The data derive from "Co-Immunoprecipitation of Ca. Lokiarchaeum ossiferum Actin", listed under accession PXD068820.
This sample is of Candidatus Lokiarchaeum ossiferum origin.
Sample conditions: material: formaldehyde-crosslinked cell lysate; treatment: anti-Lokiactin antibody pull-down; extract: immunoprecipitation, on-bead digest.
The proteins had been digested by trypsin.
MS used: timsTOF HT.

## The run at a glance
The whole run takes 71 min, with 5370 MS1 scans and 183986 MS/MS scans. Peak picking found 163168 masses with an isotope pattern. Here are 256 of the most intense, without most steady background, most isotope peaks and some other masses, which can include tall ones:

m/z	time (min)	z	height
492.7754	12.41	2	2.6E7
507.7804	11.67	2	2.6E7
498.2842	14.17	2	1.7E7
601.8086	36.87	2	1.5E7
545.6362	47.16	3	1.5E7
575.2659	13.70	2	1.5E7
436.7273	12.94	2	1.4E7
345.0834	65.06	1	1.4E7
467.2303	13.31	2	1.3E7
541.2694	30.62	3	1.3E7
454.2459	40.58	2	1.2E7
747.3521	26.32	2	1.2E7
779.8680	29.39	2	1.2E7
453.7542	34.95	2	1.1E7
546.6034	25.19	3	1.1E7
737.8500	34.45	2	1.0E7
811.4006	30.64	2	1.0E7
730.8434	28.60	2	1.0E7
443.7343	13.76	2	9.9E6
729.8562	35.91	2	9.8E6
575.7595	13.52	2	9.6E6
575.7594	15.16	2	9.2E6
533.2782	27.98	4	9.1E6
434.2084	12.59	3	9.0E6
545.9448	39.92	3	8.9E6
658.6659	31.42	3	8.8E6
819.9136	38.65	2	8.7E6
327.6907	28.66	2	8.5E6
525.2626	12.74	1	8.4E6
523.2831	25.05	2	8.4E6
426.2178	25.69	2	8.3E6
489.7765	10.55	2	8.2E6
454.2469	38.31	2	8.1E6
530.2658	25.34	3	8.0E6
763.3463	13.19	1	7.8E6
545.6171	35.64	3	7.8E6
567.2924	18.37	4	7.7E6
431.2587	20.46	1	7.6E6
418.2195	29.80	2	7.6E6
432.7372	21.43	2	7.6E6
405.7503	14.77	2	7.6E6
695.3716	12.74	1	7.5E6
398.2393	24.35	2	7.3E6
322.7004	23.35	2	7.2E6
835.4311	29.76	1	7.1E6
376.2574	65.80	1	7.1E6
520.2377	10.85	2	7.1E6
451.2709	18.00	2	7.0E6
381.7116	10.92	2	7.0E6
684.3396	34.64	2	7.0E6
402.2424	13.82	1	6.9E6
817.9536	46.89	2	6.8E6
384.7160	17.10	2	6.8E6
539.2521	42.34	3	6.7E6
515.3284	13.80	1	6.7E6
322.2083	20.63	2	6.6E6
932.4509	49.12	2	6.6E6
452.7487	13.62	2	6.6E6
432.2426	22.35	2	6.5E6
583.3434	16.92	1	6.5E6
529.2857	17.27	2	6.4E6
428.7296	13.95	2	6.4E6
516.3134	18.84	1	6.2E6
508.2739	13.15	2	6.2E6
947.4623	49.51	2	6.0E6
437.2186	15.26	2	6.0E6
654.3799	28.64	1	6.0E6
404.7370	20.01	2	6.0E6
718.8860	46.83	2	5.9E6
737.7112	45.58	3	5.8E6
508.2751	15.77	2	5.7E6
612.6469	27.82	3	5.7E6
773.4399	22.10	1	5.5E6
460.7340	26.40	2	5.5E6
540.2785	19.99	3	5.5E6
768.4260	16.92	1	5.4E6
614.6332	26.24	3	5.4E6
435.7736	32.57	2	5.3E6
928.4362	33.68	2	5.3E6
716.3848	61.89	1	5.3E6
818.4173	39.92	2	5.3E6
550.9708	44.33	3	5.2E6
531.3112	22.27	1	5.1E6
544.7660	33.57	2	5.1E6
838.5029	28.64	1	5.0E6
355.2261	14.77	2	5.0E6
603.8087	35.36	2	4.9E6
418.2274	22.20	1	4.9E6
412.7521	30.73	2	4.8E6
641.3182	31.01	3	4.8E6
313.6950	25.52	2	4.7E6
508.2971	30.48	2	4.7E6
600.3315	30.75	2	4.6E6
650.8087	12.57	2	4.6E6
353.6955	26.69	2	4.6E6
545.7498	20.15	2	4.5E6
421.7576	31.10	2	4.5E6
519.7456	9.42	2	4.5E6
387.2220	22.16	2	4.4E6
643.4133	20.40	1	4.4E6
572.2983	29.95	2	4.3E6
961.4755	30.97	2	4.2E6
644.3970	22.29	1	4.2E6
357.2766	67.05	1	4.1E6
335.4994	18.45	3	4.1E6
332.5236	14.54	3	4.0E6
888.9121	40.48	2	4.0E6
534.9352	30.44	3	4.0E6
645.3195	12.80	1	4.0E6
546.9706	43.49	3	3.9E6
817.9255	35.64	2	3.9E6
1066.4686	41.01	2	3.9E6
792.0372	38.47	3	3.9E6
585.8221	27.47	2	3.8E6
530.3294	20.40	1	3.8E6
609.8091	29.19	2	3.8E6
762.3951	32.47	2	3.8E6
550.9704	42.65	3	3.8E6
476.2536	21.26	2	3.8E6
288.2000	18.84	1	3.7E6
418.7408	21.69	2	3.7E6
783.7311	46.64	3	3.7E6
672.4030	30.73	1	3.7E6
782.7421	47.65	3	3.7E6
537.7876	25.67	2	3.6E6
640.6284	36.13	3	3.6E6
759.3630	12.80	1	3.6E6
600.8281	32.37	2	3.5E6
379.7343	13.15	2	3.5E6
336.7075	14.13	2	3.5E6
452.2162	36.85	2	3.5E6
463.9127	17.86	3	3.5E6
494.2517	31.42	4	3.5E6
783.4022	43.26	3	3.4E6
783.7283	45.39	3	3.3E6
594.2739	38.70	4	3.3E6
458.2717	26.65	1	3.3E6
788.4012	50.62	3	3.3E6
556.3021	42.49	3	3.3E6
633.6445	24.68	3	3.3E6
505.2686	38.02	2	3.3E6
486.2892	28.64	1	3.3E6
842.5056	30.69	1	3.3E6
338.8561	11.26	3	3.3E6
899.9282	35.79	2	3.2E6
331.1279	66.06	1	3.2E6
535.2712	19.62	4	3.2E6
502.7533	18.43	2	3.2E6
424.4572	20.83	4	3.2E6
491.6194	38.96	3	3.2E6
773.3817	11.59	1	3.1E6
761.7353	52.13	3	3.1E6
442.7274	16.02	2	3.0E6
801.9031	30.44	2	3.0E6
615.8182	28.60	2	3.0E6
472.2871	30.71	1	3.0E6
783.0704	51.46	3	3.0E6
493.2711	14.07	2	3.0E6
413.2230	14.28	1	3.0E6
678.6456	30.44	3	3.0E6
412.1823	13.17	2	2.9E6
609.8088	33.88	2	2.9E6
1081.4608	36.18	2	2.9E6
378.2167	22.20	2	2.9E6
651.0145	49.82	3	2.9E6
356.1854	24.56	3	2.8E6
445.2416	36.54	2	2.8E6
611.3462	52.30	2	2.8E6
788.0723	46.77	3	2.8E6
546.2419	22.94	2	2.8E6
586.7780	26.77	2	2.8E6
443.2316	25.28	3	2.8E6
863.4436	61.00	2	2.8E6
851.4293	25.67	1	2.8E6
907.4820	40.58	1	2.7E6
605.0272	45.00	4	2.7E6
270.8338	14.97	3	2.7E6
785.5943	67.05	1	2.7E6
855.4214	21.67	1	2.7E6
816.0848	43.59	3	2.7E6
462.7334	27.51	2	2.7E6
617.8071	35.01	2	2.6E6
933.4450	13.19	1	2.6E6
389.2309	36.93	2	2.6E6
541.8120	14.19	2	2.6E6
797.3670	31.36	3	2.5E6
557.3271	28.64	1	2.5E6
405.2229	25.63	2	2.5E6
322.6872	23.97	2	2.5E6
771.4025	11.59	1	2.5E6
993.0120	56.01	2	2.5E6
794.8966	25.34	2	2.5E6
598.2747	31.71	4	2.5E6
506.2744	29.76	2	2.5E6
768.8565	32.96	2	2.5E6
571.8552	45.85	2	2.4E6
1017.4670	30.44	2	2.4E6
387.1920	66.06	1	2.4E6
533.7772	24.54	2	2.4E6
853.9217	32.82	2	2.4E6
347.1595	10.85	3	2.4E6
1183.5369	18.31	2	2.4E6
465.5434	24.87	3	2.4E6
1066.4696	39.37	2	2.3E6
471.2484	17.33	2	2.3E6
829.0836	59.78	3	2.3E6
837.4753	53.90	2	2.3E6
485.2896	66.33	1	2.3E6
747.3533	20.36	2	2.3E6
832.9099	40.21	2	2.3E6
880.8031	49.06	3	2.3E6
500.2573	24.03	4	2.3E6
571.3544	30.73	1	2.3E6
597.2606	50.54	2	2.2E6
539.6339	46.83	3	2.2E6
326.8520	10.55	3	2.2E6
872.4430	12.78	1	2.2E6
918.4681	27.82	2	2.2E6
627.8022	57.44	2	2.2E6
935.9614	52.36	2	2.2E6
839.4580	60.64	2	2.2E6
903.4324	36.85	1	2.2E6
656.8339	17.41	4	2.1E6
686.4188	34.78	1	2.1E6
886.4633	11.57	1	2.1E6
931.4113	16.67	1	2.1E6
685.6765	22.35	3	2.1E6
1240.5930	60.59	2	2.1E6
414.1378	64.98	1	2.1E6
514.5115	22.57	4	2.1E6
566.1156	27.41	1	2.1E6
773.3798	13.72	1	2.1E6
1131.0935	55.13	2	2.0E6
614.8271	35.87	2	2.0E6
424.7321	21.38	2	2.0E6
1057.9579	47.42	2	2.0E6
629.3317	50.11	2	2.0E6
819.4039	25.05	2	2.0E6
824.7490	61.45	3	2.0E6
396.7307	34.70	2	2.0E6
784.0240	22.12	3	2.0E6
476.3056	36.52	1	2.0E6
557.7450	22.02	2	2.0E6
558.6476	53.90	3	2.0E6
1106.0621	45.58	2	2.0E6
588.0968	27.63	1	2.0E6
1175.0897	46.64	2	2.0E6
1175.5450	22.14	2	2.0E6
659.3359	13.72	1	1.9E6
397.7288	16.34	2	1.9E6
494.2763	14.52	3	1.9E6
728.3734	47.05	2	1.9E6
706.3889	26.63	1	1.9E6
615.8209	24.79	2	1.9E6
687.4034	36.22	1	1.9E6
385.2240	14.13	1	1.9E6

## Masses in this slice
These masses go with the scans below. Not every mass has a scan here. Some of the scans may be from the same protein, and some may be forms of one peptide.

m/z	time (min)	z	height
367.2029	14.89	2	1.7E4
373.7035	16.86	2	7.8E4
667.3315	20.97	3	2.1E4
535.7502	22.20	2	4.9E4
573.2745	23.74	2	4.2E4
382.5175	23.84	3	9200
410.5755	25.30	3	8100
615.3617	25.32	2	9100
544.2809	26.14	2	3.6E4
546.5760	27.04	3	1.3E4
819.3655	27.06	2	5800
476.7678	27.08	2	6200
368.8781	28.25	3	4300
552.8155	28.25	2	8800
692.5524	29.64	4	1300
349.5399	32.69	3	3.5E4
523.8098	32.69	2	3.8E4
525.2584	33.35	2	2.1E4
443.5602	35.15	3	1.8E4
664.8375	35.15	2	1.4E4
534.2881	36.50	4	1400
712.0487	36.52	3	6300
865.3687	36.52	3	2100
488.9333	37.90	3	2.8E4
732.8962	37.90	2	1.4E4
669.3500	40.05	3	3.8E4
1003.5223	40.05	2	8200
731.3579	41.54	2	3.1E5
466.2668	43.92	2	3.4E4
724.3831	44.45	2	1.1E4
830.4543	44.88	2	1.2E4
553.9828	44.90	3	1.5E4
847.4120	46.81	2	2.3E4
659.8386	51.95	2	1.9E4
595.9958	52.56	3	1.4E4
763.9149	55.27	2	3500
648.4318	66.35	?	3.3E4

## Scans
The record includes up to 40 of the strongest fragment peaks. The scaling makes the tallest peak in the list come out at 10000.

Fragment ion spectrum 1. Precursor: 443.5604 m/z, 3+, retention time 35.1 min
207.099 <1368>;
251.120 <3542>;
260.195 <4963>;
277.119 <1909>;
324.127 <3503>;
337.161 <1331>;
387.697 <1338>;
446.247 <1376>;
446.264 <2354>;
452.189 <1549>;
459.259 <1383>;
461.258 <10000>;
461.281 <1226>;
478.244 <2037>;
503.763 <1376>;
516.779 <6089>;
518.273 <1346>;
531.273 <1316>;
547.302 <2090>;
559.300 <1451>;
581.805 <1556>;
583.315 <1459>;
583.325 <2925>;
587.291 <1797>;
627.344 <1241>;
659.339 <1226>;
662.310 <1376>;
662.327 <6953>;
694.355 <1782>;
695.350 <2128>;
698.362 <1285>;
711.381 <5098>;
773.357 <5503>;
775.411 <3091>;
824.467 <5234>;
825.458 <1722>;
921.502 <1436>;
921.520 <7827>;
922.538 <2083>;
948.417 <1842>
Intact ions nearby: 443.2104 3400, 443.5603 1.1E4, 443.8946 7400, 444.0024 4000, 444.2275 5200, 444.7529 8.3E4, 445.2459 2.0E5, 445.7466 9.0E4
Suggested sequence: MFEPIQHADIK
Confidence: 99%
From: Elongation factor 2 (NEF87_001175, A0ABY6HN09)
Assignments: 251.120 a2 | 260.195 y2 | 277.119 int. FE | 337.161 int. QHA | 446.264 y4 | 452.189 int. QHAD | 461.258 y8²⁺ | 516.779 y9-H2O²⁺ | 547.302 int. PIQHA | 583.315 y5 | 662.327 int. PIQHAD | 694.355 y6-NH3 | 711.381 y6 | 824.467 y7 | 921.520 y8

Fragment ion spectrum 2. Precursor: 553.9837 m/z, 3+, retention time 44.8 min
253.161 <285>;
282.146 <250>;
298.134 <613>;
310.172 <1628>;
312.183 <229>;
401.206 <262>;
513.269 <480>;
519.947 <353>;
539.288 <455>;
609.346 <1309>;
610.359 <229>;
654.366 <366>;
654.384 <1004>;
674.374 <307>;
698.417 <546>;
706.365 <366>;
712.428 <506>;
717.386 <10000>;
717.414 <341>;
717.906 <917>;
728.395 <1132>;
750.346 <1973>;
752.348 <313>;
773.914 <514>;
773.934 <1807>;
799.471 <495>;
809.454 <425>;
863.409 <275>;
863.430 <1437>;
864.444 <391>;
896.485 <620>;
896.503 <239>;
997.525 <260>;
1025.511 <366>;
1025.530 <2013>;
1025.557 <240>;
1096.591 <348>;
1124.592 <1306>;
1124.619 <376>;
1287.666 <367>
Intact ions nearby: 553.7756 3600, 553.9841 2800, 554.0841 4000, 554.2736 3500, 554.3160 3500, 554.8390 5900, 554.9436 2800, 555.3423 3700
Suggested sequence: LISELRLEPAEVYK
Confidence: 90%
From: Elongation factor 2 (NEF87_001175, A0ABY6HN09)
Assignments: 310.172 y2 | 609.346 y10²⁺ | 706.365 y6 | 712.428 b6 | 717.386 y12²⁺ | 773.934 y13²⁺

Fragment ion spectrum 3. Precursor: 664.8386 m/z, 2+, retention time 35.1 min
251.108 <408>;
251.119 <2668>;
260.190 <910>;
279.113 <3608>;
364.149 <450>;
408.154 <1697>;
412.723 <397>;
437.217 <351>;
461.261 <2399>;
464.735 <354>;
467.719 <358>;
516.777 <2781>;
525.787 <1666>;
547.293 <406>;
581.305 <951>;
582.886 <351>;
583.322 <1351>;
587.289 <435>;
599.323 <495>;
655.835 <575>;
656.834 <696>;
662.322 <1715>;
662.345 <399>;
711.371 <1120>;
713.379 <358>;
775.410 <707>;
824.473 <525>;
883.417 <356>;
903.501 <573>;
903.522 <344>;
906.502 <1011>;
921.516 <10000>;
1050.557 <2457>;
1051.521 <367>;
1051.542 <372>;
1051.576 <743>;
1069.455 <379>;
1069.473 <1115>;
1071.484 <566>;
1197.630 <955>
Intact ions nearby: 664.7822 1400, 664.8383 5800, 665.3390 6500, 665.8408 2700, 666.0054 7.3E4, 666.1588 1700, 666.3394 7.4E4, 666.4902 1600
The same neutral mass as scan 1, in a different charge state and at about the same time. Recurring here: scan 1's y5, y6, y7, y8 and y8²⁺.
Suggested sequence: MFEPIQHADIK
Confidence: 99%
From: Elongation factor 2 (NEF87_001175, A0ABY6HN09)
Assignments: 251.119 a2 | 279.113 b2 | 408.154 b3 | 437.217 int. HADI | 461.261 y8²⁺ | 516.777 y9-H2O²⁺ | 525.787 y9²⁺ | 583.322 y5 | 599.323 y10²⁺ | 655.835 precursor-H2O²⁺ | 662.322 int. PIQHAD | 711.371 y6 | 824.473 y7 | 883.417 b7 | 903.501 y8-H2O | 921.516 y8 | 1050.557 y9 | 1069.473 b9 | 1197.630 y10

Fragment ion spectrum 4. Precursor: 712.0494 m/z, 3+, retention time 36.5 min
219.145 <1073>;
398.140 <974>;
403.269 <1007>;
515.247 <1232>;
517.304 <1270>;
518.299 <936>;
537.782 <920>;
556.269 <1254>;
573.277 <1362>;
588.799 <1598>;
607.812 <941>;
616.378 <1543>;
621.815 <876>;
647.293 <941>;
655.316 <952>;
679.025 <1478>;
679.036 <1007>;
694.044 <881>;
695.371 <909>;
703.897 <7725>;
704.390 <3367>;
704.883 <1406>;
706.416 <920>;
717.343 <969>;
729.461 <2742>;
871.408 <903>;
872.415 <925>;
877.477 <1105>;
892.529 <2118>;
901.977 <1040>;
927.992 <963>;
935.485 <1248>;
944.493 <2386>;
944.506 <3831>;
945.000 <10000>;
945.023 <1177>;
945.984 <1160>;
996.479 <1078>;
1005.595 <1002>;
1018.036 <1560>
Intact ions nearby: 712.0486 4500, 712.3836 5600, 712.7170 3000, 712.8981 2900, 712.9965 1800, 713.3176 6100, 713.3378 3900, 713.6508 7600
Suggested sequence: VFSGSLHQGDTIYLVNQKK
Confidence: 99%
From: Elongation factor 2 (NEF87_001175, A0ABY6HN09)
Assignments: 219.145 a2 | 403.269 y3 | 517.304 y4 | 556.269 b11-H2O²⁺ | 616.378 y5 | 621.815 b12²⁺ | 679.025 y18³⁺ | 695.371 y12-NH3²⁺ | 703.897 y12²⁺ | 729.461 y6 | 892.529 y7 | 935.485 y17-H2O²⁺ | 944.506 y17²⁺ | 1005.595 y8 | 1018.036 y18²⁺

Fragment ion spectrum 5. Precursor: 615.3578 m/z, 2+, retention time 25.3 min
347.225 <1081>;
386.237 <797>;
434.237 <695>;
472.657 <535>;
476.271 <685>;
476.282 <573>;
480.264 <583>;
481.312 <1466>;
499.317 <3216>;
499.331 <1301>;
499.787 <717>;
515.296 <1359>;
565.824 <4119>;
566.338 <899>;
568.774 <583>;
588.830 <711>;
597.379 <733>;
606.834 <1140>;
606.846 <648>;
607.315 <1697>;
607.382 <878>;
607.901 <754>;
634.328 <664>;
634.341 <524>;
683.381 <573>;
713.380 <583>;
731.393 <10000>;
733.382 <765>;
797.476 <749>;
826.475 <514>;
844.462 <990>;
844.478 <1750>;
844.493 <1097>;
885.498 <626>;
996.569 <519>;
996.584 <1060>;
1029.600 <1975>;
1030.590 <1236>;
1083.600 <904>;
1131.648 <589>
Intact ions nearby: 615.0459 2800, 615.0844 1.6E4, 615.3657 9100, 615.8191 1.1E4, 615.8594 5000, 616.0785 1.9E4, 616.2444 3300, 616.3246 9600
Suggested sequence: VTGKLPASELSK
Confidence: 99%
From: Elongation factor 2 (NEF87_001175, A0ABY6HN09)
Assignments: 347.225 y3 | 386.237 b4 | 476.271 y4 | 481.312 b5-H2O | 499.331 b5 | 515.296 y10²⁺ | 565.824 y11²⁺ | 606.846 precursor-NH3²⁺ | 634.341 y6 | 713.380 y7-H2O | 731.393 y7 | 826.475 y8-H2O | 844.478 y8 | 996.569 b10 | 1029.600 y10 | 1083.600 b11

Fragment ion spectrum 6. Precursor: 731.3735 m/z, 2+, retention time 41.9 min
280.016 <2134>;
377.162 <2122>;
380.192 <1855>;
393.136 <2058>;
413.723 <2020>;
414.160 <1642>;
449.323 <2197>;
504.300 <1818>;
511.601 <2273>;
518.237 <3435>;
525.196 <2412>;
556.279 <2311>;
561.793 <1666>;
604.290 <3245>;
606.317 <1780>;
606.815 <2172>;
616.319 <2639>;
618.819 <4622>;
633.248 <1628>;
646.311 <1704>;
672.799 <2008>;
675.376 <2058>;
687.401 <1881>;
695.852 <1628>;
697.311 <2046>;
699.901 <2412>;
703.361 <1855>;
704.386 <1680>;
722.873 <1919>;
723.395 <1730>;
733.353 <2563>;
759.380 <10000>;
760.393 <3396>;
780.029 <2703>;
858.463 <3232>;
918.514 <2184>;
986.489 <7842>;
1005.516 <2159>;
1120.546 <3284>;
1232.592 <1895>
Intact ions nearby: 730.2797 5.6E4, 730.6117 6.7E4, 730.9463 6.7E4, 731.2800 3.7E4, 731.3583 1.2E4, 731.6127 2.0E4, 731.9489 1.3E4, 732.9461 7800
Suggested sequence: VIEDFVIQGGC[Carbamidomethyl]PK
Confidence: 90%
From: peptidylprolyl isomerase (NEF87_002954, A0ABY6HVT2)
Assignments: 380.192 y7²⁺ | 518.237 y5 | 604.290 b5 | 703.361 b6 | 759.380 y7 | 858.463 y8 | 1005.516 y9 | 1120.546 y10

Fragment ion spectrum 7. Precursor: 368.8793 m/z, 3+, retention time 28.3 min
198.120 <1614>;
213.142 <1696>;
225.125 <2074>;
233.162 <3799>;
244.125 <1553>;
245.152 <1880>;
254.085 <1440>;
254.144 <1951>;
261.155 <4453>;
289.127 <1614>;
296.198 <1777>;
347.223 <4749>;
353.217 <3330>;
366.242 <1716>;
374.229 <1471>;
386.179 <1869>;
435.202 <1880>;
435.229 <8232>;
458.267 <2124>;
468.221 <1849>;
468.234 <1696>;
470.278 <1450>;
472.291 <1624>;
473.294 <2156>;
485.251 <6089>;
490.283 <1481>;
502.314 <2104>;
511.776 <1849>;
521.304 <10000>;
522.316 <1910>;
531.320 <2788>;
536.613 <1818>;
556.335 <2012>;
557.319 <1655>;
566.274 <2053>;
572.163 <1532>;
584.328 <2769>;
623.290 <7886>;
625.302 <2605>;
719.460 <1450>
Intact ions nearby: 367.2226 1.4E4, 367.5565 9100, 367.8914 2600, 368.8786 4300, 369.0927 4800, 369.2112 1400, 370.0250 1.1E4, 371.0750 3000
Suggested sequence: C[Carbamidomethyl]KPVVFINK
Confidence: 95%
From: Elongation factor 2 (NEF87_001175, A0ABY6HN09)
Assignments: 244.125 y2-NH3 | 261.155 y2 | 289.127 b2 | 386.179 b3 | 468.234 b4-NH3 | 485.251 b4 | 521.304 y4 | 584.328 b5

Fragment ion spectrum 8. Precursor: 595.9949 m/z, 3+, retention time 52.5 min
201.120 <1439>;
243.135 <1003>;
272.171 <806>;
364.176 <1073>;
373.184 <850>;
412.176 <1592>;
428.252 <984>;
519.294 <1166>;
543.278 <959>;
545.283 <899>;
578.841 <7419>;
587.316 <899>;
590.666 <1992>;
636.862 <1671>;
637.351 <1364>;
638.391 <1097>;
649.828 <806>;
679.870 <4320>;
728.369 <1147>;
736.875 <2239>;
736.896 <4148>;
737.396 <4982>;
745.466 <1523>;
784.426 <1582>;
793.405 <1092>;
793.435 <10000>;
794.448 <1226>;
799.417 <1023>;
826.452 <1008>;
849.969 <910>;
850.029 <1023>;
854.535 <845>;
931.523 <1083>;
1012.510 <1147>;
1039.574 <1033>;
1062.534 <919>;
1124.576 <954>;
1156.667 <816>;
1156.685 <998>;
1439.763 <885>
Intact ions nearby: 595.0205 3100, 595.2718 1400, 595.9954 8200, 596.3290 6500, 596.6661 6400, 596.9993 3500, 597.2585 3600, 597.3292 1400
Suggested sequence: SILNSDPKGELLGMIAK
Confidence: 99%
From: Elongation factor 2 (NEF87_001175, A0ABY6HN09)
Assignments: 201.120 b2 | 243.135 int. EL | 428.252 b4 | 519.294 y5 | 578.841 y11²⁺ | 679.870 y13²⁺ | 728.369 b14²⁺ | 736.896 y14²⁺ | 737.396 y14²⁺ isotope | 745.466 y7 | 784.426 y15-H2O²⁺ | 793.435 y15²⁺ | 849.969 y16²⁺ | 931.523 y9 | 1156.667 y11

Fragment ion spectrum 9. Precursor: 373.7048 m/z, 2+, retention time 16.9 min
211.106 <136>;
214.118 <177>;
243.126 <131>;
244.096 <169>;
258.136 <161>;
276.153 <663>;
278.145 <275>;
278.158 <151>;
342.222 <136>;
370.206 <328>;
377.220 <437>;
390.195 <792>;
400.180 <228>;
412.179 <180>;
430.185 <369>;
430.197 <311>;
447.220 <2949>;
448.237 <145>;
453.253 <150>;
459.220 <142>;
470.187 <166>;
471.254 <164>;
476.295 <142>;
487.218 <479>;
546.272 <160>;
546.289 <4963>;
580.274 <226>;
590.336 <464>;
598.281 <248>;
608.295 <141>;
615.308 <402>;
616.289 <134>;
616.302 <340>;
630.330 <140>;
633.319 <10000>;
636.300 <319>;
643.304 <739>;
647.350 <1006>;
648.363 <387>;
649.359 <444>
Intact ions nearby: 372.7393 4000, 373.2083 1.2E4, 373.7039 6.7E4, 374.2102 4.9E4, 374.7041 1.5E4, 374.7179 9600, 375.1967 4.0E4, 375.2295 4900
Suggested sequence: LSVGNEK
Confidence: 99%
From: Elongation factor 2 (NEF87_001175, A0ABY6HN09)
Assignments: 276.153 y2 | 390.195 y3 | 400.180 int. VGNE | 430.197 y4-NH3 | 447.220 y4 | 453.253 b5-H2O | 471.254 b5 | 546.289 y5 | 615.308 y6-H2O | 616.289 y6-NH3 | 633.319 y6

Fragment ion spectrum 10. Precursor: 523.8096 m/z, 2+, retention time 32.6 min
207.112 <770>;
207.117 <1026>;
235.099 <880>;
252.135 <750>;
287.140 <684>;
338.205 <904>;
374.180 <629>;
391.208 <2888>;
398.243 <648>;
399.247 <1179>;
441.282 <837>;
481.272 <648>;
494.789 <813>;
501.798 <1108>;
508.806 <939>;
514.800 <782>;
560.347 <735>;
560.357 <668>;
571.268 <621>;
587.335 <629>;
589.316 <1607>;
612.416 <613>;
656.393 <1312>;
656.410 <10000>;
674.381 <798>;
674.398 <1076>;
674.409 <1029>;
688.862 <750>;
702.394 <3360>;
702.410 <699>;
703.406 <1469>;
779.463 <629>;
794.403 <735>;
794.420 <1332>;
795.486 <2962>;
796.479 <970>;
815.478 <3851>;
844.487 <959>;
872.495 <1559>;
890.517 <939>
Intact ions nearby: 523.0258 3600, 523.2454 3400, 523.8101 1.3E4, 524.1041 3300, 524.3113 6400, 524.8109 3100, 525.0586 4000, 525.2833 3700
Suggested sequence: SFRPTLIGR
Confidence: 99%
From: Elongation factor 2 (NEF87_001175, A0ABY6HN09)
Assignments: 207.112 a2 | 374.180 b3-NH3 | 391.208 b3 | 398.243 y7-NH3²⁺ | 441.282 y4-NH3 | 514.800 precursor-H2O²⁺ | 589.316 b5 | 656.410 y6 | 674.398 a6 | 702.394 b6 | 795.486 y7-NH3 | 815.478 b7 | 872.495 b8

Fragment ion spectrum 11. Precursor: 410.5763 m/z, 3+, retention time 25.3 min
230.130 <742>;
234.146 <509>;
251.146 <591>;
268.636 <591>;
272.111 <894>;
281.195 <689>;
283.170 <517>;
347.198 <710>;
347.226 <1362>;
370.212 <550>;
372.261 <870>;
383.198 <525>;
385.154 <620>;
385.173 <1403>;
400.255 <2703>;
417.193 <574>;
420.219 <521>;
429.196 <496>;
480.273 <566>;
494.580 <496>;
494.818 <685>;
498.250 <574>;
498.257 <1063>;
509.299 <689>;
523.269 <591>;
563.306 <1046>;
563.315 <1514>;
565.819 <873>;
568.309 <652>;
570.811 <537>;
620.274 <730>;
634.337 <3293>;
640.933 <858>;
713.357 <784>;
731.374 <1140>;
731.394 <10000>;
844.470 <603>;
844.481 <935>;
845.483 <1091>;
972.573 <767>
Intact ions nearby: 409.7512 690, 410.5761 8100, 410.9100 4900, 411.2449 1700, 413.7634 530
The same neutral mass as scan 5, at another charge and at about the same time. Shared peaks include scan 5's y3, y6, y7, y8 and y11²⁺.
Suggested sequence: VTGKLPASELSK
Confidence: 99%
From: Elongation factor 2 (NEF87_001175, A0ABY6HN09)
Assignments: 230.130 y4-NH3²⁺ | 234.146 y2 | 347.226 y3 | 385.173 int. PASE | 400.255 int. TGKL | 498.257 int. PASEL | 563.306 y5 | 565.819 y11²⁺ | 634.337 y6 | 731.394 y7 | 844.481 y8 | 972.573 y9

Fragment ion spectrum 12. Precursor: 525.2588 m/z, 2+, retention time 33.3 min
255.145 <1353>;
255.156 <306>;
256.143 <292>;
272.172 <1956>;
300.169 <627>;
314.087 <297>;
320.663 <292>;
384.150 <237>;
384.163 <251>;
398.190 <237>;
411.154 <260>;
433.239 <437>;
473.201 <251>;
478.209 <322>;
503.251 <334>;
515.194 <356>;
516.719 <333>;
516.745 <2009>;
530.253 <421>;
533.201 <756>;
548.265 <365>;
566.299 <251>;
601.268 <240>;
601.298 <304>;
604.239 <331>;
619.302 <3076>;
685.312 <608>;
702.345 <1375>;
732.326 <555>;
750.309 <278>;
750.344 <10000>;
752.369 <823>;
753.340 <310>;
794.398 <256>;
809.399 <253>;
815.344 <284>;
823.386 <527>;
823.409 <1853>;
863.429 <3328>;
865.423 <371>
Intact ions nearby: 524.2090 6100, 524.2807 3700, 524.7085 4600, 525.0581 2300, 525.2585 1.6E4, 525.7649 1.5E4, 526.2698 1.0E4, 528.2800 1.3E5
Suggested sequence: WLMADNTAK
Confidence: 99%
From: Elongation factor 2 (NEF87_001175, A0ABY6HN09)
Assignments: 272.172 a2 | 300.169 b2 | 433.239 y4 | 516.745 precursor-NH3²⁺ | 530.253 y5-H2O | 548.265 y5 | 601.298 y6-H2O | 619.302 y6 | 732.326 y7-H2O | 750.344 y7 | 815.344 b7-NH3 | 863.429 y8

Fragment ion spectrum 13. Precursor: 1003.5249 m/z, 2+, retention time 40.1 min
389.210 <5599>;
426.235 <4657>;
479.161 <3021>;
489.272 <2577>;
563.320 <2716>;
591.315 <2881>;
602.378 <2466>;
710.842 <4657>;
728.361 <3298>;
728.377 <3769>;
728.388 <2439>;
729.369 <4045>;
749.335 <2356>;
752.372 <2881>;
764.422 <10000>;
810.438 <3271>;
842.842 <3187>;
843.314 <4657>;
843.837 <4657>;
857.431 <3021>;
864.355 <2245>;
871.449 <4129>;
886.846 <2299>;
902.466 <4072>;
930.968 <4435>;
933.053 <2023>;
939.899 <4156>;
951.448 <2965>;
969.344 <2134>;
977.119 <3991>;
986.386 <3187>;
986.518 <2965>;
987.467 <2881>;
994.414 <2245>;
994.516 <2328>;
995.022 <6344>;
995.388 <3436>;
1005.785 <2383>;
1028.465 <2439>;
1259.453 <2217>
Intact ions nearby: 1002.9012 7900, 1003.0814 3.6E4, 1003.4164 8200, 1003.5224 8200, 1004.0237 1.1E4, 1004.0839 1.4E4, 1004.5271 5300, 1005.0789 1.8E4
Suggested sequence: VFSGSLHQGDTIYLVNQK
Confidence: 90%
From: Elongation factor 2 (NEF87_001175, A0ABY6HN09)
Assignments: 389.210 y3 | 591.315 b6 | 728.377 b7 | 764.422 y6 | 857.431 b16-H2O²⁺ | 871.449 y16-H2O²⁺ | 994.516 precursor-H2O²⁺ | 1028.465 b10

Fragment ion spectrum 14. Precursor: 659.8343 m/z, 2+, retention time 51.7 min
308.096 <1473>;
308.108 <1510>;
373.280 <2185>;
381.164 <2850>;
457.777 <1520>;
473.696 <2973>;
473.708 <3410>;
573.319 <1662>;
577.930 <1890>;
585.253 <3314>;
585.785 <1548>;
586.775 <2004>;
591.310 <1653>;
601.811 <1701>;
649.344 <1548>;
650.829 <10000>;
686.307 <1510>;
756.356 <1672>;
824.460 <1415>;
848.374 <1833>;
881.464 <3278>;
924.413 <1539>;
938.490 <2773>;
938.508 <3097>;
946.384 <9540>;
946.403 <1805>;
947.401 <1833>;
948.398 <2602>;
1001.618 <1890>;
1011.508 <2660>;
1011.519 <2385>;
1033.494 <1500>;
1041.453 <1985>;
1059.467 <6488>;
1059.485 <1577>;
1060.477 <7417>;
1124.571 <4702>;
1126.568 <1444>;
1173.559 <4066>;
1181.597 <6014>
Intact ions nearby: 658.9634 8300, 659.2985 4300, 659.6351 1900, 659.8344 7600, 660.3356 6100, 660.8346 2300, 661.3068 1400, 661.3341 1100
Suggested sequence: HGWGFTMEILK
Confidence: 99%
From: Elongation factor 2 (NEF87_001175, A0ABY6HN09)
Assignments: 373.280 y3 | 381.164 b3 | 473.696 b8²⁺ | 585.253 b5 | 586.775 b10²⁺ | 591.310 y10²⁺ | 650.829 precursor-H2O²⁺ | 686.307 b6 | 881.464 y7 | 938.508 y8 | 946.384 b8 | 1041.453 b9-H2O | 1059.467 b9 | 1060.477 b9 isotope | 1124.571 y9 | 1181.597 y10

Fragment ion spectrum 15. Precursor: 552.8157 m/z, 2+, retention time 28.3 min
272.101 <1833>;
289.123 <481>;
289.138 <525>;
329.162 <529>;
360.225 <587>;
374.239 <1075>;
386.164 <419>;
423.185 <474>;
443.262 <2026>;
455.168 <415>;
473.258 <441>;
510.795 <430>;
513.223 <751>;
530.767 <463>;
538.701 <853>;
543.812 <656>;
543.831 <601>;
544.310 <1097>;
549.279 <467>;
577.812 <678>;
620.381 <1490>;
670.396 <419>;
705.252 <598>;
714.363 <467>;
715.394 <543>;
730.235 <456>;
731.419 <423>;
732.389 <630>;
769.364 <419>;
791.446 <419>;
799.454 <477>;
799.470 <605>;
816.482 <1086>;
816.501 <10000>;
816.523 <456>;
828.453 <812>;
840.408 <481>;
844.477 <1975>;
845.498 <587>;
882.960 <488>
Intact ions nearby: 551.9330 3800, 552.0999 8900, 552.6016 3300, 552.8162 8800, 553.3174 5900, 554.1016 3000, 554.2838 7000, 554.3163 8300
Suggested sequence: C[Carbamidomethyl]KPVVFINK
Confidence: 99%
From: Elongation factor 2 (NEF87_001175, A0ABY6HN09)
Assignments: 289.138 b2 | 360.225 y6²⁺ | 374.239 y3 | 543.812 precursor-H2O²⁺ | 544.310 precursor-NH3²⁺ | 620.381 y5 | 670.396 int. PVVFIN | 714.363 b6-NH3 | 799.470 y7-NH3 | 816.482 a7 | 816.501 y7 | 844.477 b7

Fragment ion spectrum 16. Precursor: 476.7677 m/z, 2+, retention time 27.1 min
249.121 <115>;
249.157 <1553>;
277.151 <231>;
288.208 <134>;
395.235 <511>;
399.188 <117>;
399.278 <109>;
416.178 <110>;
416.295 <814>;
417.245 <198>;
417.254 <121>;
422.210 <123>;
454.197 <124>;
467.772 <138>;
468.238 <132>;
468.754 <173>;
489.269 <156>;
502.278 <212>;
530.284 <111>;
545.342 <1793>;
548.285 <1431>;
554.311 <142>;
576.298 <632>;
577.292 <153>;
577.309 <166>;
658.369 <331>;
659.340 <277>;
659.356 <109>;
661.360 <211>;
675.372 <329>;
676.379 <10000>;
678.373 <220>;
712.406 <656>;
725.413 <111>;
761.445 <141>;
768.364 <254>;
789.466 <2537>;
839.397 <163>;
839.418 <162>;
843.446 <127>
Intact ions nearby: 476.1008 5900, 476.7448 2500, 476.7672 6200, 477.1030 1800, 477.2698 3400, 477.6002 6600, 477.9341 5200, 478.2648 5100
Suggested sequence: YIMEIRK
Confidence: 95%
From: Elongation factor 2 (NEF87_001175, A0ABY6HN09)
Assignments: 249.157 a2 | 277.151 b2 | 395.235 y6²⁺ | 399.278 y3-NH3 | 416.295 y3 | 467.772 precursor-H2O²⁺ | 545.342 y4 | 658.369 y5-H2O | 659.356 y5-NH3 | 676.379 y5 | 789.466 y6

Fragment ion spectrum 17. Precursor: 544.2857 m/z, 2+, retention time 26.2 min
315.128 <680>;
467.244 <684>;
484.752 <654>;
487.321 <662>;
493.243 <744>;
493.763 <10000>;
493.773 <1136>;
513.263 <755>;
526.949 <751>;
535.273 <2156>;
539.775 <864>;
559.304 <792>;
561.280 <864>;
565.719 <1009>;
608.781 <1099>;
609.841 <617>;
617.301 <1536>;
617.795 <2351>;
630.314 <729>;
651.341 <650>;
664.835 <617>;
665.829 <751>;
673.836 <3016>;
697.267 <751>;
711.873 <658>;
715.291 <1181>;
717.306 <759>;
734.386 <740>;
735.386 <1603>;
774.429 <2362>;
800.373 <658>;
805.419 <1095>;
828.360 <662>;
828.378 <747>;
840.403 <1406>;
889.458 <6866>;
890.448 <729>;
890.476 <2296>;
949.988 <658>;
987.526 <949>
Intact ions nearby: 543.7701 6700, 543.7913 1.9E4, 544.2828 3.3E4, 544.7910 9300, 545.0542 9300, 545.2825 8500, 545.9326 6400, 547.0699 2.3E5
Suggested sequence: TPN[Deamidated]GTEGGIIK
Confidence: 99%
From: Elongation factor 2 (NEF87_001175, A0ABY6HN09)
Assignments: 484.752 y10-H2O²⁺ | 487.321 y5 | 493.763 y10²⁺ | 535.273 precursor-H2O²⁺ | 697.267 b8-H2O | 715.291 b8 | 774.429 y8 | 800.373 a9 | 828.378 b9 | 889.458 y9

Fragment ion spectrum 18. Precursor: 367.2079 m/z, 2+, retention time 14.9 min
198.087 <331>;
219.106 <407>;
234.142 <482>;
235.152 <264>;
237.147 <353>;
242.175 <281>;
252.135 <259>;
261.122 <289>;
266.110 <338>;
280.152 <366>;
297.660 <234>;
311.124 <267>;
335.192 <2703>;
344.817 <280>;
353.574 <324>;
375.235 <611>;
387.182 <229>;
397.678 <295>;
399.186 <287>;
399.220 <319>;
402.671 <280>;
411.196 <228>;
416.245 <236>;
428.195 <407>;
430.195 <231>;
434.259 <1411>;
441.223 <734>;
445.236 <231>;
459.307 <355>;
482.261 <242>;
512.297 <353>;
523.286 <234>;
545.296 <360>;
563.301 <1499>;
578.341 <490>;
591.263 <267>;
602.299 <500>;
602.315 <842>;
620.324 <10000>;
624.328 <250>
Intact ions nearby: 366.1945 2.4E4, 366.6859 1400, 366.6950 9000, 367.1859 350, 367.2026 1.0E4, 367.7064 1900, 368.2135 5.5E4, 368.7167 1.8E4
Suggested sequence: LGEVTSK
Confidence: 99%
From: Elongation factor 2 (NEF87_001175, A0ABY6HN09)
Assignments: 234.142 y2 | 335.192 y3 | 387.182 int. GEVT | 399.220 b4 | 416.245 y4-H2O | 434.259 y4 | 482.261 b5-H2O | 545.296 y5-H2O | 563.301 y5 | 602.315 y6-H2O | 620.324 y6

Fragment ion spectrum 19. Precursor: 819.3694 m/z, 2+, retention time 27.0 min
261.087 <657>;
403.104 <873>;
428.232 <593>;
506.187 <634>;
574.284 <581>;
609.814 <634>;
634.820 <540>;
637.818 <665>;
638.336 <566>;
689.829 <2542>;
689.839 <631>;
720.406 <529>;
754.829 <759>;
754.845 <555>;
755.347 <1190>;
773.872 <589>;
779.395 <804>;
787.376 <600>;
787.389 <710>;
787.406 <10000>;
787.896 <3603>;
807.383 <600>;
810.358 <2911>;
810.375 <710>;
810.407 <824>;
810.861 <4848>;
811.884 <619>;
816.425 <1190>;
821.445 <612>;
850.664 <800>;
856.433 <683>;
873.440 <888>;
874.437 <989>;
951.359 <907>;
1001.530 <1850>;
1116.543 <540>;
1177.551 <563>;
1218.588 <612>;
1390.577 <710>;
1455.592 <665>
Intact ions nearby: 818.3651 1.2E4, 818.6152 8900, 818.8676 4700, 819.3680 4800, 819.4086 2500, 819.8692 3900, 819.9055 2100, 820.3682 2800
Suggested sequence: EMC[Carbamidomethyl]TDKGELYYTK
Confidence: 99%
From: Elongation factor 2 (NEF87_001175, A0ABY6HN09)
Assignments: 261.087 b2 | 403.104 b3-H2O | 574.284 y4 | 754.845 y12²⁺ | 810.358 precursor-H2O²⁺ | 810.861 precursor-NH3²⁺ | 816.425 y6 | 873.440 y7 | 874.437 y7 isotope | 951.359 b8 | 1001.530 y8 | 1116.543 y9 | 1390.577 b11

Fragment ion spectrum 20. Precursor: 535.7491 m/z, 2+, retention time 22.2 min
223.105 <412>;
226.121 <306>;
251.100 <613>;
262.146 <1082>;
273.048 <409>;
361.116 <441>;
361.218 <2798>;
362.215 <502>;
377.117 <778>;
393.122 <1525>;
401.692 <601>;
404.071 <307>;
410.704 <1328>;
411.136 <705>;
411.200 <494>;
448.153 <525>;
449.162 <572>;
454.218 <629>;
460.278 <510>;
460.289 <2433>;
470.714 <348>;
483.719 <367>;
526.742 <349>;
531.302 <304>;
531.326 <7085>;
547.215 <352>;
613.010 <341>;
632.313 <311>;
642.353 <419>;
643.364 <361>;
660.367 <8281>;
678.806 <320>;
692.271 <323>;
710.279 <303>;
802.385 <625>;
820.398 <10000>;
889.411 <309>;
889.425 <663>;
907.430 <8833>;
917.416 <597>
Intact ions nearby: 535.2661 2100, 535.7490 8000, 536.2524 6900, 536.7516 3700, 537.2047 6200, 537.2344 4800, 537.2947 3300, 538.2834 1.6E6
Suggested sequence: YSC[Carbamidomethyl]EAVVSR
Confidence: 99%
From: Elongation factor 2 (NEF87_001175, A0ABY6HN09)
Assignments: 223.105 a2 | 251.100 b2 | 262.146 y2 | 361.116 int. C[Carbamidomethyl]EA | 361.218 y3 | 393.122 b3-H2O | 401.692 y7-H2O²⁺ | 410.704 y7²⁺ | 411.136 b3 | 448.153 int. SC[Carbamidomethyl]EA | 454.218 y8²⁺ | 460.289 y4 | 526.742 precursor-H2O²⁺ | 531.326 y5 | 642.353 y6-H2O | 660.367 y6 | 692.271 b6-H2O | 710.279 b6 | 802.385 y7-H2O | 820.398 y7 | 889.425 y8-H2O | 907.430 y8

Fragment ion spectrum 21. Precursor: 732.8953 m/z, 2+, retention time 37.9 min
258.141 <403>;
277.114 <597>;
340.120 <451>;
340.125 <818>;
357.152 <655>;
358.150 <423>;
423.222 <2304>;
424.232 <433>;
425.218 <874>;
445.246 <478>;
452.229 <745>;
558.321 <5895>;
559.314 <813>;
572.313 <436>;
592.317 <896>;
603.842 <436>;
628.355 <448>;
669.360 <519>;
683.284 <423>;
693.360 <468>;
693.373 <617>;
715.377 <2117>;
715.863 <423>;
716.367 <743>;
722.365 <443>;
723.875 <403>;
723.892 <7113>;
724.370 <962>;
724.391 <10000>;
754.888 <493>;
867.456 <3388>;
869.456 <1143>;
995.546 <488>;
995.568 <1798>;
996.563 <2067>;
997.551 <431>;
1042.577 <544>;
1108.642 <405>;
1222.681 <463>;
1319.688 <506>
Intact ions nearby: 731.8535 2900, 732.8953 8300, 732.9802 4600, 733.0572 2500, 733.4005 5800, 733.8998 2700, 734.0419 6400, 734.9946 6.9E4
Suggested sequence: QNNIKPTFVFEK
Confidence: 99%
From: Elongation factor 2 (NEF87_001175, A0ABY6HN09)
Assignments: 258.141 y2-H2O | 340.125 b3-NH3 | 357.152 b3 | 423.222 y3 | 445.246 int. PTFV | 452.229 b4-H2O | 669.360 y5 | 723.892 precursor-H2O²⁺ | 724.391 precursor-NH3²⁺ | 867.456 y7 | 995.546 y8 | 1042.577 b9 | 1108.642 y9 | 1222.681 y10 | 1319.688 y11-NH3

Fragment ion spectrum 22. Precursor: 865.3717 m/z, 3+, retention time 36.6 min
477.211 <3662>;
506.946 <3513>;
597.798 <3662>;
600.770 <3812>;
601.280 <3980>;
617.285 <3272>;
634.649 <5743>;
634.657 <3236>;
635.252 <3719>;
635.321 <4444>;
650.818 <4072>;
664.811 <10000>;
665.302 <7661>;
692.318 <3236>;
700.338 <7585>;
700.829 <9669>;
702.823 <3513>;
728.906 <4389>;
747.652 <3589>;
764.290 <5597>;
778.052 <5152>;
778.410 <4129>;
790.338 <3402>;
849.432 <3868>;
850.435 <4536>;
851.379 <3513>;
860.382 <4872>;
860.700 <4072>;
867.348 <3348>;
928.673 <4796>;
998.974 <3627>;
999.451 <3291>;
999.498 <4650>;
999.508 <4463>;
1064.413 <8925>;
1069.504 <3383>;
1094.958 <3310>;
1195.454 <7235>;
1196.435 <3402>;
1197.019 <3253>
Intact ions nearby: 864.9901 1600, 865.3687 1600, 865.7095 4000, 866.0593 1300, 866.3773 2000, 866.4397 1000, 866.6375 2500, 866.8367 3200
Suggested sequence: AGLMRPEDAGAMQAMDSDDEEQAR
Confidence: 60%
From: Elongation factor 2 (NEF87_001175, A0ABY6HN09), if the peptide is right
Assignments: 600.770 b12²⁺ | 664.811 b13²⁺ | 700.338 b14²⁺ | 1064.413 y9 | 1069.504 b11 | 1195.454 y10

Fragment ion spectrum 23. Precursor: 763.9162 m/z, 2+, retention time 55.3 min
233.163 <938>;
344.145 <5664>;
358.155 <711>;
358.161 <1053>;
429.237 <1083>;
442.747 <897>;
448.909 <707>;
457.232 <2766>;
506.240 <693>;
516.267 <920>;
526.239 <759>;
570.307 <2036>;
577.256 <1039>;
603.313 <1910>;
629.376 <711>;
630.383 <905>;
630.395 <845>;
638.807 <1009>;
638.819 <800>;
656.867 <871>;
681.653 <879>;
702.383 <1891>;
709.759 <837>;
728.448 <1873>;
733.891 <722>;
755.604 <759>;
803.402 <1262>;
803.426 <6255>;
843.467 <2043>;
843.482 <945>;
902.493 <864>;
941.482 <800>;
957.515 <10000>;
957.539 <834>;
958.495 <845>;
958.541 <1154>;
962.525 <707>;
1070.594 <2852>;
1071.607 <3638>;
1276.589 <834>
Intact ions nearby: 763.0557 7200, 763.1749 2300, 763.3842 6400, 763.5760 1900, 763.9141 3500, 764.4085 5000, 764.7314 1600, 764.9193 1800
Suggested sequence: VDEIINDVNNLIR
Confidence: 99%
From: Elongation factor 2 (NEF87_001175, A0ABY6HN09)
Assignments: 344.145 b3 | 358.161 int. DEI | 429.237 a4 | 457.232 b4 | 570.307 b5 | 629.376 y5 | 656.867 y11²⁺ | 728.448 y6 | 843.467 y7 | 957.515 y8 | 1070.594 y9 | 1071.607 y9 isotope

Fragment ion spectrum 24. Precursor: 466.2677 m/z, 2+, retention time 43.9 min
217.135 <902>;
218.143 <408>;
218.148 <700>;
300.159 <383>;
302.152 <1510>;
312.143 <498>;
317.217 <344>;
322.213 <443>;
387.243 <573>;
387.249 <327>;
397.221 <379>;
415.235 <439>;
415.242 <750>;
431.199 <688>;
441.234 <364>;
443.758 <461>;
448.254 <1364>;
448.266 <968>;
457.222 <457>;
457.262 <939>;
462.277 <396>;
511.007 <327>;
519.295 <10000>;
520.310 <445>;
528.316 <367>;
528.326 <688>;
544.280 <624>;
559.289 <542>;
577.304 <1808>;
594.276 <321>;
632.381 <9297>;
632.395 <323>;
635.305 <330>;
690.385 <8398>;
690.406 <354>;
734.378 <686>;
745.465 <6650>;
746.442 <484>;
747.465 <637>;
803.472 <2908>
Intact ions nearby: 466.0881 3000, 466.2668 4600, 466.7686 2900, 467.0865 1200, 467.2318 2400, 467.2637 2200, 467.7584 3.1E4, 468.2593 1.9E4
Suggested sequence: GELLGMIAK
Confidence: 99%
From: Elongation factor 2 (NEF87_001175, A0ABY6HN09)
Assignments: 218.148 y2 | 300.159 b3 | 302.152 int. LGM | 415.235 int. LLGM | 457.262 precursor-H2O²⁺ | 462.277 y4 | 519.295 y5 | 632.381 y6 | 745.465 y7

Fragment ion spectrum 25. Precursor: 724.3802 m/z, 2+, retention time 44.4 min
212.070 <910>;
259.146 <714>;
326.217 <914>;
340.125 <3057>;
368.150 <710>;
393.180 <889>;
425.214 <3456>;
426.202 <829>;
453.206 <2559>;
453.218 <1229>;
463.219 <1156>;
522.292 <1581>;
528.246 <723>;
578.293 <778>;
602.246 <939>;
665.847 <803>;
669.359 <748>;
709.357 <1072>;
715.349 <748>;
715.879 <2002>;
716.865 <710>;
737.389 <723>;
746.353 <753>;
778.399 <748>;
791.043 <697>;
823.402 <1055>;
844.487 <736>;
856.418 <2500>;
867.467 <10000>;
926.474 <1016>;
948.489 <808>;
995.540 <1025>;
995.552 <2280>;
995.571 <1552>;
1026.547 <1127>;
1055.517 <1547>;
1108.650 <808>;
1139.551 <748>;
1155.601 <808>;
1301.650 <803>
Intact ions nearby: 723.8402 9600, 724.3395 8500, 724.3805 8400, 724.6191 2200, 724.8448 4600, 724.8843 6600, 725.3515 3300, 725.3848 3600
Compared with scan 21, the neutral mass is about 17.03 Da lighter. Recurring here: that scan's y5, y7, y8 and y9. Moved by the same mass: scan 21's b3 to 340.125.
Suggested sequence: [Gln->pyro-Glu]-QNNIKPTFVFEK
Confidence: 99%
From: Elongation factor 2 (NEF87_001175, A0ABY6HN09)
Assignments: 340.125 b3 | 425.214 a4 | 453.206 b4 | 522.292 y4 | 578.293 b10-NH3²⁺ | 669.359 y5 | 715.879 precursor-NH3²⁺ | 867.467 y7 | 926.474 b8 | 995.552 y8 | 1108.650 y9 | 1155.601 b10-NH3 | 1301.650 b11

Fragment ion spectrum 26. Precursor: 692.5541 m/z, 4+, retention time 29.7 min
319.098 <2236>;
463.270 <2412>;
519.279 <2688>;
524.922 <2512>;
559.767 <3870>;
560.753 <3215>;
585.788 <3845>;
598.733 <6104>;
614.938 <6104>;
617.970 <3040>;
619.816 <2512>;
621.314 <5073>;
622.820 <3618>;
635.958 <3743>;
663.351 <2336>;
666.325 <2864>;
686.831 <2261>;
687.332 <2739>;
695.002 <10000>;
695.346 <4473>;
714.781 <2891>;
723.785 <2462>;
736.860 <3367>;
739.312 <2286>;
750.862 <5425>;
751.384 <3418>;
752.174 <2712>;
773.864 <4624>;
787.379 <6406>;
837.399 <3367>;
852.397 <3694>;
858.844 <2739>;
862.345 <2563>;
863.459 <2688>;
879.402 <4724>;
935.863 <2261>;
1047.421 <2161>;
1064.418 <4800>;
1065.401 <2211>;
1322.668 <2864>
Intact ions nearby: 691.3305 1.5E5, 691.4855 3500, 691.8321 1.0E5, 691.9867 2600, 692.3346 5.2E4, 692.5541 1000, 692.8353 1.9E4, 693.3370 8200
Suggested sequence: RAGLM[Oxidation]RPEDAGAMQAMDSDDEEQAR selected as M+1
Confidence: 75%
Could also be: RAGLMRP[Oxidation]EDAGAMQAMDSDDEEQAR selected as M+1 [10%]
The site of the modification is ambiguous.
From: Elongation factor 2 (NEF87_001175, A0ABY6HN09)
Assignments (first sequence): 585.788 b11²⁺ | 621.314 b12²⁺ | 686.831 b13²⁺ | 687.332 b13²⁺ isotope | 750.862 b14²⁺ | 862.345 y7 | 1064.418 y9

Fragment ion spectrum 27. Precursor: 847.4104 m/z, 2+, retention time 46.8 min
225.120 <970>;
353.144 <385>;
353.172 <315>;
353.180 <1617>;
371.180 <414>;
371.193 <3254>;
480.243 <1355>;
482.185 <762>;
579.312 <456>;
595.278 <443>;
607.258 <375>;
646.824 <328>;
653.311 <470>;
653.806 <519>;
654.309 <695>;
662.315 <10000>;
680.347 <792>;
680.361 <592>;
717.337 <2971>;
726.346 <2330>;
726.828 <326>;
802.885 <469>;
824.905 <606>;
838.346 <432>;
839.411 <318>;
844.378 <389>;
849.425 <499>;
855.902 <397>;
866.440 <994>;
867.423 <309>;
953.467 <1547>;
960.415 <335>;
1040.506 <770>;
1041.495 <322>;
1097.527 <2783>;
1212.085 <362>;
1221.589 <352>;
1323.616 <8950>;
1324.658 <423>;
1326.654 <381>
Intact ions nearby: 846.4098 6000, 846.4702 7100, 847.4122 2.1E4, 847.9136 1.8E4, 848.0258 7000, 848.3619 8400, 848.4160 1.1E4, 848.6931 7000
Suggested sequence: ELQPEGSSWTVDFAK
Confidence: 99%
From: Elongation factor 2 (NEF87_001175, A0ABY6HN09)
Assignments: 225.120 b2-H2O | 353.180 b3-H2O | 371.193 b3 | 480.243 y4 | 579.312 y5 | 653.311 y12-H2O²⁺ | 653.806 y12-NH3²⁺ | 654.309 b6 | 662.315 y12²⁺ | 680.361 y6 | 717.337 y13-H2O²⁺ | 726.346 y13²⁺ | 866.440 y7 | 953.467 y8 | 1040.506 y9 | 1097.527 y10 | 1323.616 y12

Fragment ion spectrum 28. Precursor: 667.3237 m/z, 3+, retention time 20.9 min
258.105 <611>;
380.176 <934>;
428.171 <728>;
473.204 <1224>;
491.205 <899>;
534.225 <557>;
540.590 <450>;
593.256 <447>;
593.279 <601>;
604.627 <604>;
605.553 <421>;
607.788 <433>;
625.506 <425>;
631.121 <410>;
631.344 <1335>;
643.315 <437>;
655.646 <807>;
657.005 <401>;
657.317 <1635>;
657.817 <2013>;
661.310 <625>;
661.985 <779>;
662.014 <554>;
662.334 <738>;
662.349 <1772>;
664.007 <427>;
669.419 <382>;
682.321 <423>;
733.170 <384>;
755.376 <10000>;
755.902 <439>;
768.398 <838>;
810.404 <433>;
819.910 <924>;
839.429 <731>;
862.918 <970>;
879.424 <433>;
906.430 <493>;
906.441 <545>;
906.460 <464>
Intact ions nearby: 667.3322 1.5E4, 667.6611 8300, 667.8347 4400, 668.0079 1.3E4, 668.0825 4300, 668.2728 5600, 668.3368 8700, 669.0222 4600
Suggested sequence: TSSSQPVTC[Carbamidomethyl]NVAHPATNTK
Confidence: 90%
Assignments: 258.105 b3-H2O | 473.204 b5-H2O | 491.205 b5 | 604.627 y17³⁺ | 631.344 y6 | 657.317 y12²⁺ | 657.817 y12²⁺ isotope | 661.310 precursor-H2O³⁺ | 755.376 y14²⁺ | 768.398 y7 | 810.404 y15-H2O²⁺ | 839.429 y8 | 862.918 y16²⁺ | 906.441 y17²⁺

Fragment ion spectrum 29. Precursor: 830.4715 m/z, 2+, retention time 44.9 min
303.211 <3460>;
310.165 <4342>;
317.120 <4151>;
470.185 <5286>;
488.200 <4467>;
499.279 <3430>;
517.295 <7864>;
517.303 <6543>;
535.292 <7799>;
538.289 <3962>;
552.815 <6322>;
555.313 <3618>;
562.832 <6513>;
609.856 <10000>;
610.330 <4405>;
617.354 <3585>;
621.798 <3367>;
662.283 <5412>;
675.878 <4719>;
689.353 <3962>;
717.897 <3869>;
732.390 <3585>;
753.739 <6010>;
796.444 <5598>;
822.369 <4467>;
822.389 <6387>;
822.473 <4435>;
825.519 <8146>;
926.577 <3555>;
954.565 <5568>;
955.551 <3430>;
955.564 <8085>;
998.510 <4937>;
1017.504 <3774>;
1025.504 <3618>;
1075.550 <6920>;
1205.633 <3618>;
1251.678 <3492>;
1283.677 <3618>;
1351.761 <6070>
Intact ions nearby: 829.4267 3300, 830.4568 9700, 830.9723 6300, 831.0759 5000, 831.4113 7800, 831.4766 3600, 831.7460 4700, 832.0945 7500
Suggested sequence: LISELRLEPAEVYK
Confidence: 90%
From: Elongation factor 2 (NEF87_001175, A0ABY6HN09)
Assignments: 517.303 b9-H2O²⁺ | 538.289 y4 | 552.815 y9²⁺ | 617.354 b11-H2O²⁺ | 675.878 b12²⁺ | 689.353 y6-NH3 | 825.519 b7 | 954.565 b8 | 1251.678 b11

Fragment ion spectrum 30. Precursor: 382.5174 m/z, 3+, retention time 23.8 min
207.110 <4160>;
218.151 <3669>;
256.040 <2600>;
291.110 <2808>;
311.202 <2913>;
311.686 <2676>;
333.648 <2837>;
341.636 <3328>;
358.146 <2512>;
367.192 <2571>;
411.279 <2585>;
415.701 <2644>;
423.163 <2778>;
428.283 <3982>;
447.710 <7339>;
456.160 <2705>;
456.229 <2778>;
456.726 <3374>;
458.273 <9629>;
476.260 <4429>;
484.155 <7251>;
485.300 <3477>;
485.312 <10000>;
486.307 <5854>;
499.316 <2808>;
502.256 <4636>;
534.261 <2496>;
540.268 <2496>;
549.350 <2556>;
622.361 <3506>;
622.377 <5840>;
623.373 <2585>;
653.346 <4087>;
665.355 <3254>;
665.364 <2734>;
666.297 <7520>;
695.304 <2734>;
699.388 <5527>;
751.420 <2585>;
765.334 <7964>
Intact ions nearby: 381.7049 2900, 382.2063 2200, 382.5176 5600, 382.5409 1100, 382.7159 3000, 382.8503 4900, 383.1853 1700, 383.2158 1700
Suggested sequence: SFC[Carbamidomethyl]EHGPLAK
Confidence: 99%
From: Elongation factor 2 (NEF87_001175, A0ABY6HN09)
Assignments: 207.110 a2 | 218.151 y2 | 311.686 y6²⁺ | 428.283 y4 | 447.710 y8-NH3²⁺ | 456.229 y8²⁺ | 485.312 y5 | 622.361 y6 | 751.420 y7

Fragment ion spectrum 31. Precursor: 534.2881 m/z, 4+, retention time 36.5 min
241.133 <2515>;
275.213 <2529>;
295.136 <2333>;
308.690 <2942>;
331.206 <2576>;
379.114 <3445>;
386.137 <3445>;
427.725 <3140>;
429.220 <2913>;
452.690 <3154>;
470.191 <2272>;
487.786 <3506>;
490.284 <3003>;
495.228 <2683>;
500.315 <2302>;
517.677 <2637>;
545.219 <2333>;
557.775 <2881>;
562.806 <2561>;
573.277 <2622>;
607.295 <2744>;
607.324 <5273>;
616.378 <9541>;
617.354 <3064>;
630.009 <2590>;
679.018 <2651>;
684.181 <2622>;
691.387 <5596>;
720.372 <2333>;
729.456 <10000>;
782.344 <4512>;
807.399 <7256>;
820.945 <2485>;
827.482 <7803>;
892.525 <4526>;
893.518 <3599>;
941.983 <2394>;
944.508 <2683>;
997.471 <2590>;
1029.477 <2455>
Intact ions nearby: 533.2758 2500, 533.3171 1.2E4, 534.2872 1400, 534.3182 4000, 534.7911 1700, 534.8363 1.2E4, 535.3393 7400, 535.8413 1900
The same neutral mass as scan 4, in a different charge state and at about the same time. The peaks in common include that scan's y5, y6, y7, y17²⁺ and y18³⁺.
Suggested sequence: VFSGSLHQGDTIYLVNQKK
Confidence: 90%
From: Elongation factor 2 (NEF87_001175, A0ABY6HN09)
Assignments: 275.213 y2 | 308.690 y5²⁺ | 616.378 y5 | 630.009 y17³⁺ | 679.018 y18³⁺ | 729.456 y6 | 892.525 y7 | 944.508 y17²⁺

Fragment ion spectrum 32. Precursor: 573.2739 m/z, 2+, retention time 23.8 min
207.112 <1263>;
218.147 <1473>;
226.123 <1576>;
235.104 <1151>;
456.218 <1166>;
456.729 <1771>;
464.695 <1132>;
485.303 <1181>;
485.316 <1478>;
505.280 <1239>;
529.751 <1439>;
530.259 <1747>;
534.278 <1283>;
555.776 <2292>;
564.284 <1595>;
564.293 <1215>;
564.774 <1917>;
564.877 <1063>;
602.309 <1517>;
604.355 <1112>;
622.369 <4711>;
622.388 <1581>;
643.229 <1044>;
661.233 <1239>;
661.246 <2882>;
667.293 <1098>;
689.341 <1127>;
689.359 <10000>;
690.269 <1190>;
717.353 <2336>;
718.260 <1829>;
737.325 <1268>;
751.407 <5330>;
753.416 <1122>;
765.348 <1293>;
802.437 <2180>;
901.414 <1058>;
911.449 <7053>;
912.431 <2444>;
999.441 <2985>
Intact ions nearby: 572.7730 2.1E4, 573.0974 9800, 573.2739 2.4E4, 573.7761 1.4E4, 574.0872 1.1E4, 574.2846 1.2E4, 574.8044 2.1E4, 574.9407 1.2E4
Same neutral mass as scan 30, in a different charge state and at about the same time. Shared peaks include that scan's y2, y5, y6, y7 and y8²⁺.
Suggested sequence: SFC[Carbamidomethyl]EHGPLAK
Confidence: 99%
From: Elongation factor 2 (NEF87_001175, A0ABY6HN09)
Assignments: 207.112 a2 | 218.147 y2 | 235.104 b2 | 456.218 y8²⁺ | 464.695 b8²⁺ | 485.303 y5 | 529.751 y9²⁺ | 622.369 y6 | 643.229 b5-H2O | 661.246 b5 | 718.260 b6 | 751.407 y7 | 911.449 y8 | 999.441 b9

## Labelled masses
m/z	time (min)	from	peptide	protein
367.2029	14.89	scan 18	LGEVTSK	Elongation factor 2 (A0ABY6HN09)
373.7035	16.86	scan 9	LSVGNEK	Elongation factor 2 (A0ABY6HN09)
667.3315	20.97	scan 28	TSSSQPVTC[Carbamidomethyl]NVAHPATNTK	-
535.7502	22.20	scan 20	YSC[Carbamidomethyl]EAVVSR	Elongation factor 2 (A0ABY6HN09)
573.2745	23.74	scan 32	SFC[Carbamidomethyl]EHGPLAK	Elongation factor 2 (A0ABY6HN09)
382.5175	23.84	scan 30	SFC[Carbamidomethyl]EHGPLAK	Elongation factor 2 (A0ABY6HN09)
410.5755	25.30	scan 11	VTGKLPASELSK	Elongation factor 2 (A0ABY6HN09)
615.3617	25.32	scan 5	VTGKLPASELSK	Elongation factor 2 (A0ABY6HN09)
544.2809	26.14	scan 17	TPN[Deamidated]GTEGGIIK	Elongation factor 2 (A0ABY6HN09)
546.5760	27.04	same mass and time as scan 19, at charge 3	EMC[Carbamidomethyl]TDKGELYYTK	Elongation factor 2 (A0ABY6HN09)
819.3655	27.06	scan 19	EMC[Carbamidomethyl]TDKGELYYTK	Elongation factor 2 (A0ABY6HN09)
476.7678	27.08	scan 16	YIMEIRK	Elongation factor 2 (A0ABY6HN09)
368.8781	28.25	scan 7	C[Carbamidomethyl]KPVVFINK	Elongation factor 2 (A0ABY6HN09)
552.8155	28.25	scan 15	C[Carbamidomethyl]KPVVFINK	Elongation factor 2 (A0ABY6HN09)
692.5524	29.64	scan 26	RAGLM[Oxidation]RPEDAGAMQAMDSDDEEQAR selected as M+1 (site uncertain)	Elongation factor 2 (A0ABY6HN09)
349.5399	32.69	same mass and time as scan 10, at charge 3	SFRPTLIGR	Elongation factor 2 (A0ABY6HN09)
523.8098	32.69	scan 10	SFRPTLIGR	Elongation factor 2 (A0ABY6HN09)
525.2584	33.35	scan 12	WLMADNTAK	Elongation factor 2 (A0ABY6HN09)
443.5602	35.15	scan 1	MFEPIQHADIK	Elongation factor 2 (A0ABY6HN09)
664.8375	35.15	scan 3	MFEPIQHADIK	Elongation factor 2 (A0ABY6HN09)
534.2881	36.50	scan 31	VFSGSLHQGDTIYLVNQKK	Elongation factor 2 (A0ABY6HN09)
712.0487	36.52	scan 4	VFSGSLHQGDTIYLVNQKK	Elongation factor 2 (A0ABY6HN09)
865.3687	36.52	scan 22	AGLMRPEDAGAMQAMDSDDEEQAR (uncertain)	Elongation factor 2 (A0ABY6HN09), if the peptide is right
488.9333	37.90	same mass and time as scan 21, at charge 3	QNNIKPTFVFEK	Elongation factor 2 (A0ABY6HN09)
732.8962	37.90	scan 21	QNNIKPTFVFEK	Elongation factor 2 (A0ABY6HN09)
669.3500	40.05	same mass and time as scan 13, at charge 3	VFSGSLHQGDTIYLVNQK	Elongation factor 2 (A0ABY6HN09)
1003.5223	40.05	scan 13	VFSGSLHQGDTIYLVNQK	Elongation factor 2 (A0ABY6HN09)
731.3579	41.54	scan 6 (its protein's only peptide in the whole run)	VIEDFVIQGGC[Carbamidomethyl]PK	peptidylprolyl isomerase (A0ABY6HVT2) (rests on one peptide)
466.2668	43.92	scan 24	GELLGMIAK	Elongation factor 2 (A0ABY6HN09)
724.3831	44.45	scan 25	[Gln->pyro-Glu]-QNNIKPTFVFEK	Elongation factor 2 (A0ABY6HN09)
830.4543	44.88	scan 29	LISELRLEPAEVYK	Elongation factor 2 (A0ABY6HN09)
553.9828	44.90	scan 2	LISELRLEPAEVYK	Elongation factor 2 (A0ABY6HN09)
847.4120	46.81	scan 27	ELQPEGSSWTVDFAK	Elongation factor 2 (A0ABY6HN09)
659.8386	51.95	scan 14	HGWGFTMEILK	Elongation factor 2 (A0ABY6HN09)
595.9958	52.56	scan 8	SILNSDPKGELLGMIAK	Elongation factor 2 (A0ABY6HN09)
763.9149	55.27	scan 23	VDEIINDVNNLIR	Elongation factor 2 (A0ABY6HN09)
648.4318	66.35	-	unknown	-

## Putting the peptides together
- Scans 1, 2, 3, 4, 5, 7, 8, 9, 10, 11, 12, 13, 14, 15, 16, 17, 18, 19, 20, 21, 23, 24, 25, 26, 27, 29, 30, 31 and 32: 22 peptides of Elongation factor 2 (NEF87_001175, A0ABY6HN09). These scans cover residues 45-69, 141-156, 160-173, 175-202, 212-234, 288-304, 311-338, 401-409, 422-437, 481-493, 580-589, 635-656, 677-688 and 722-728 of its 750 residues. Scan 22 may belong here too.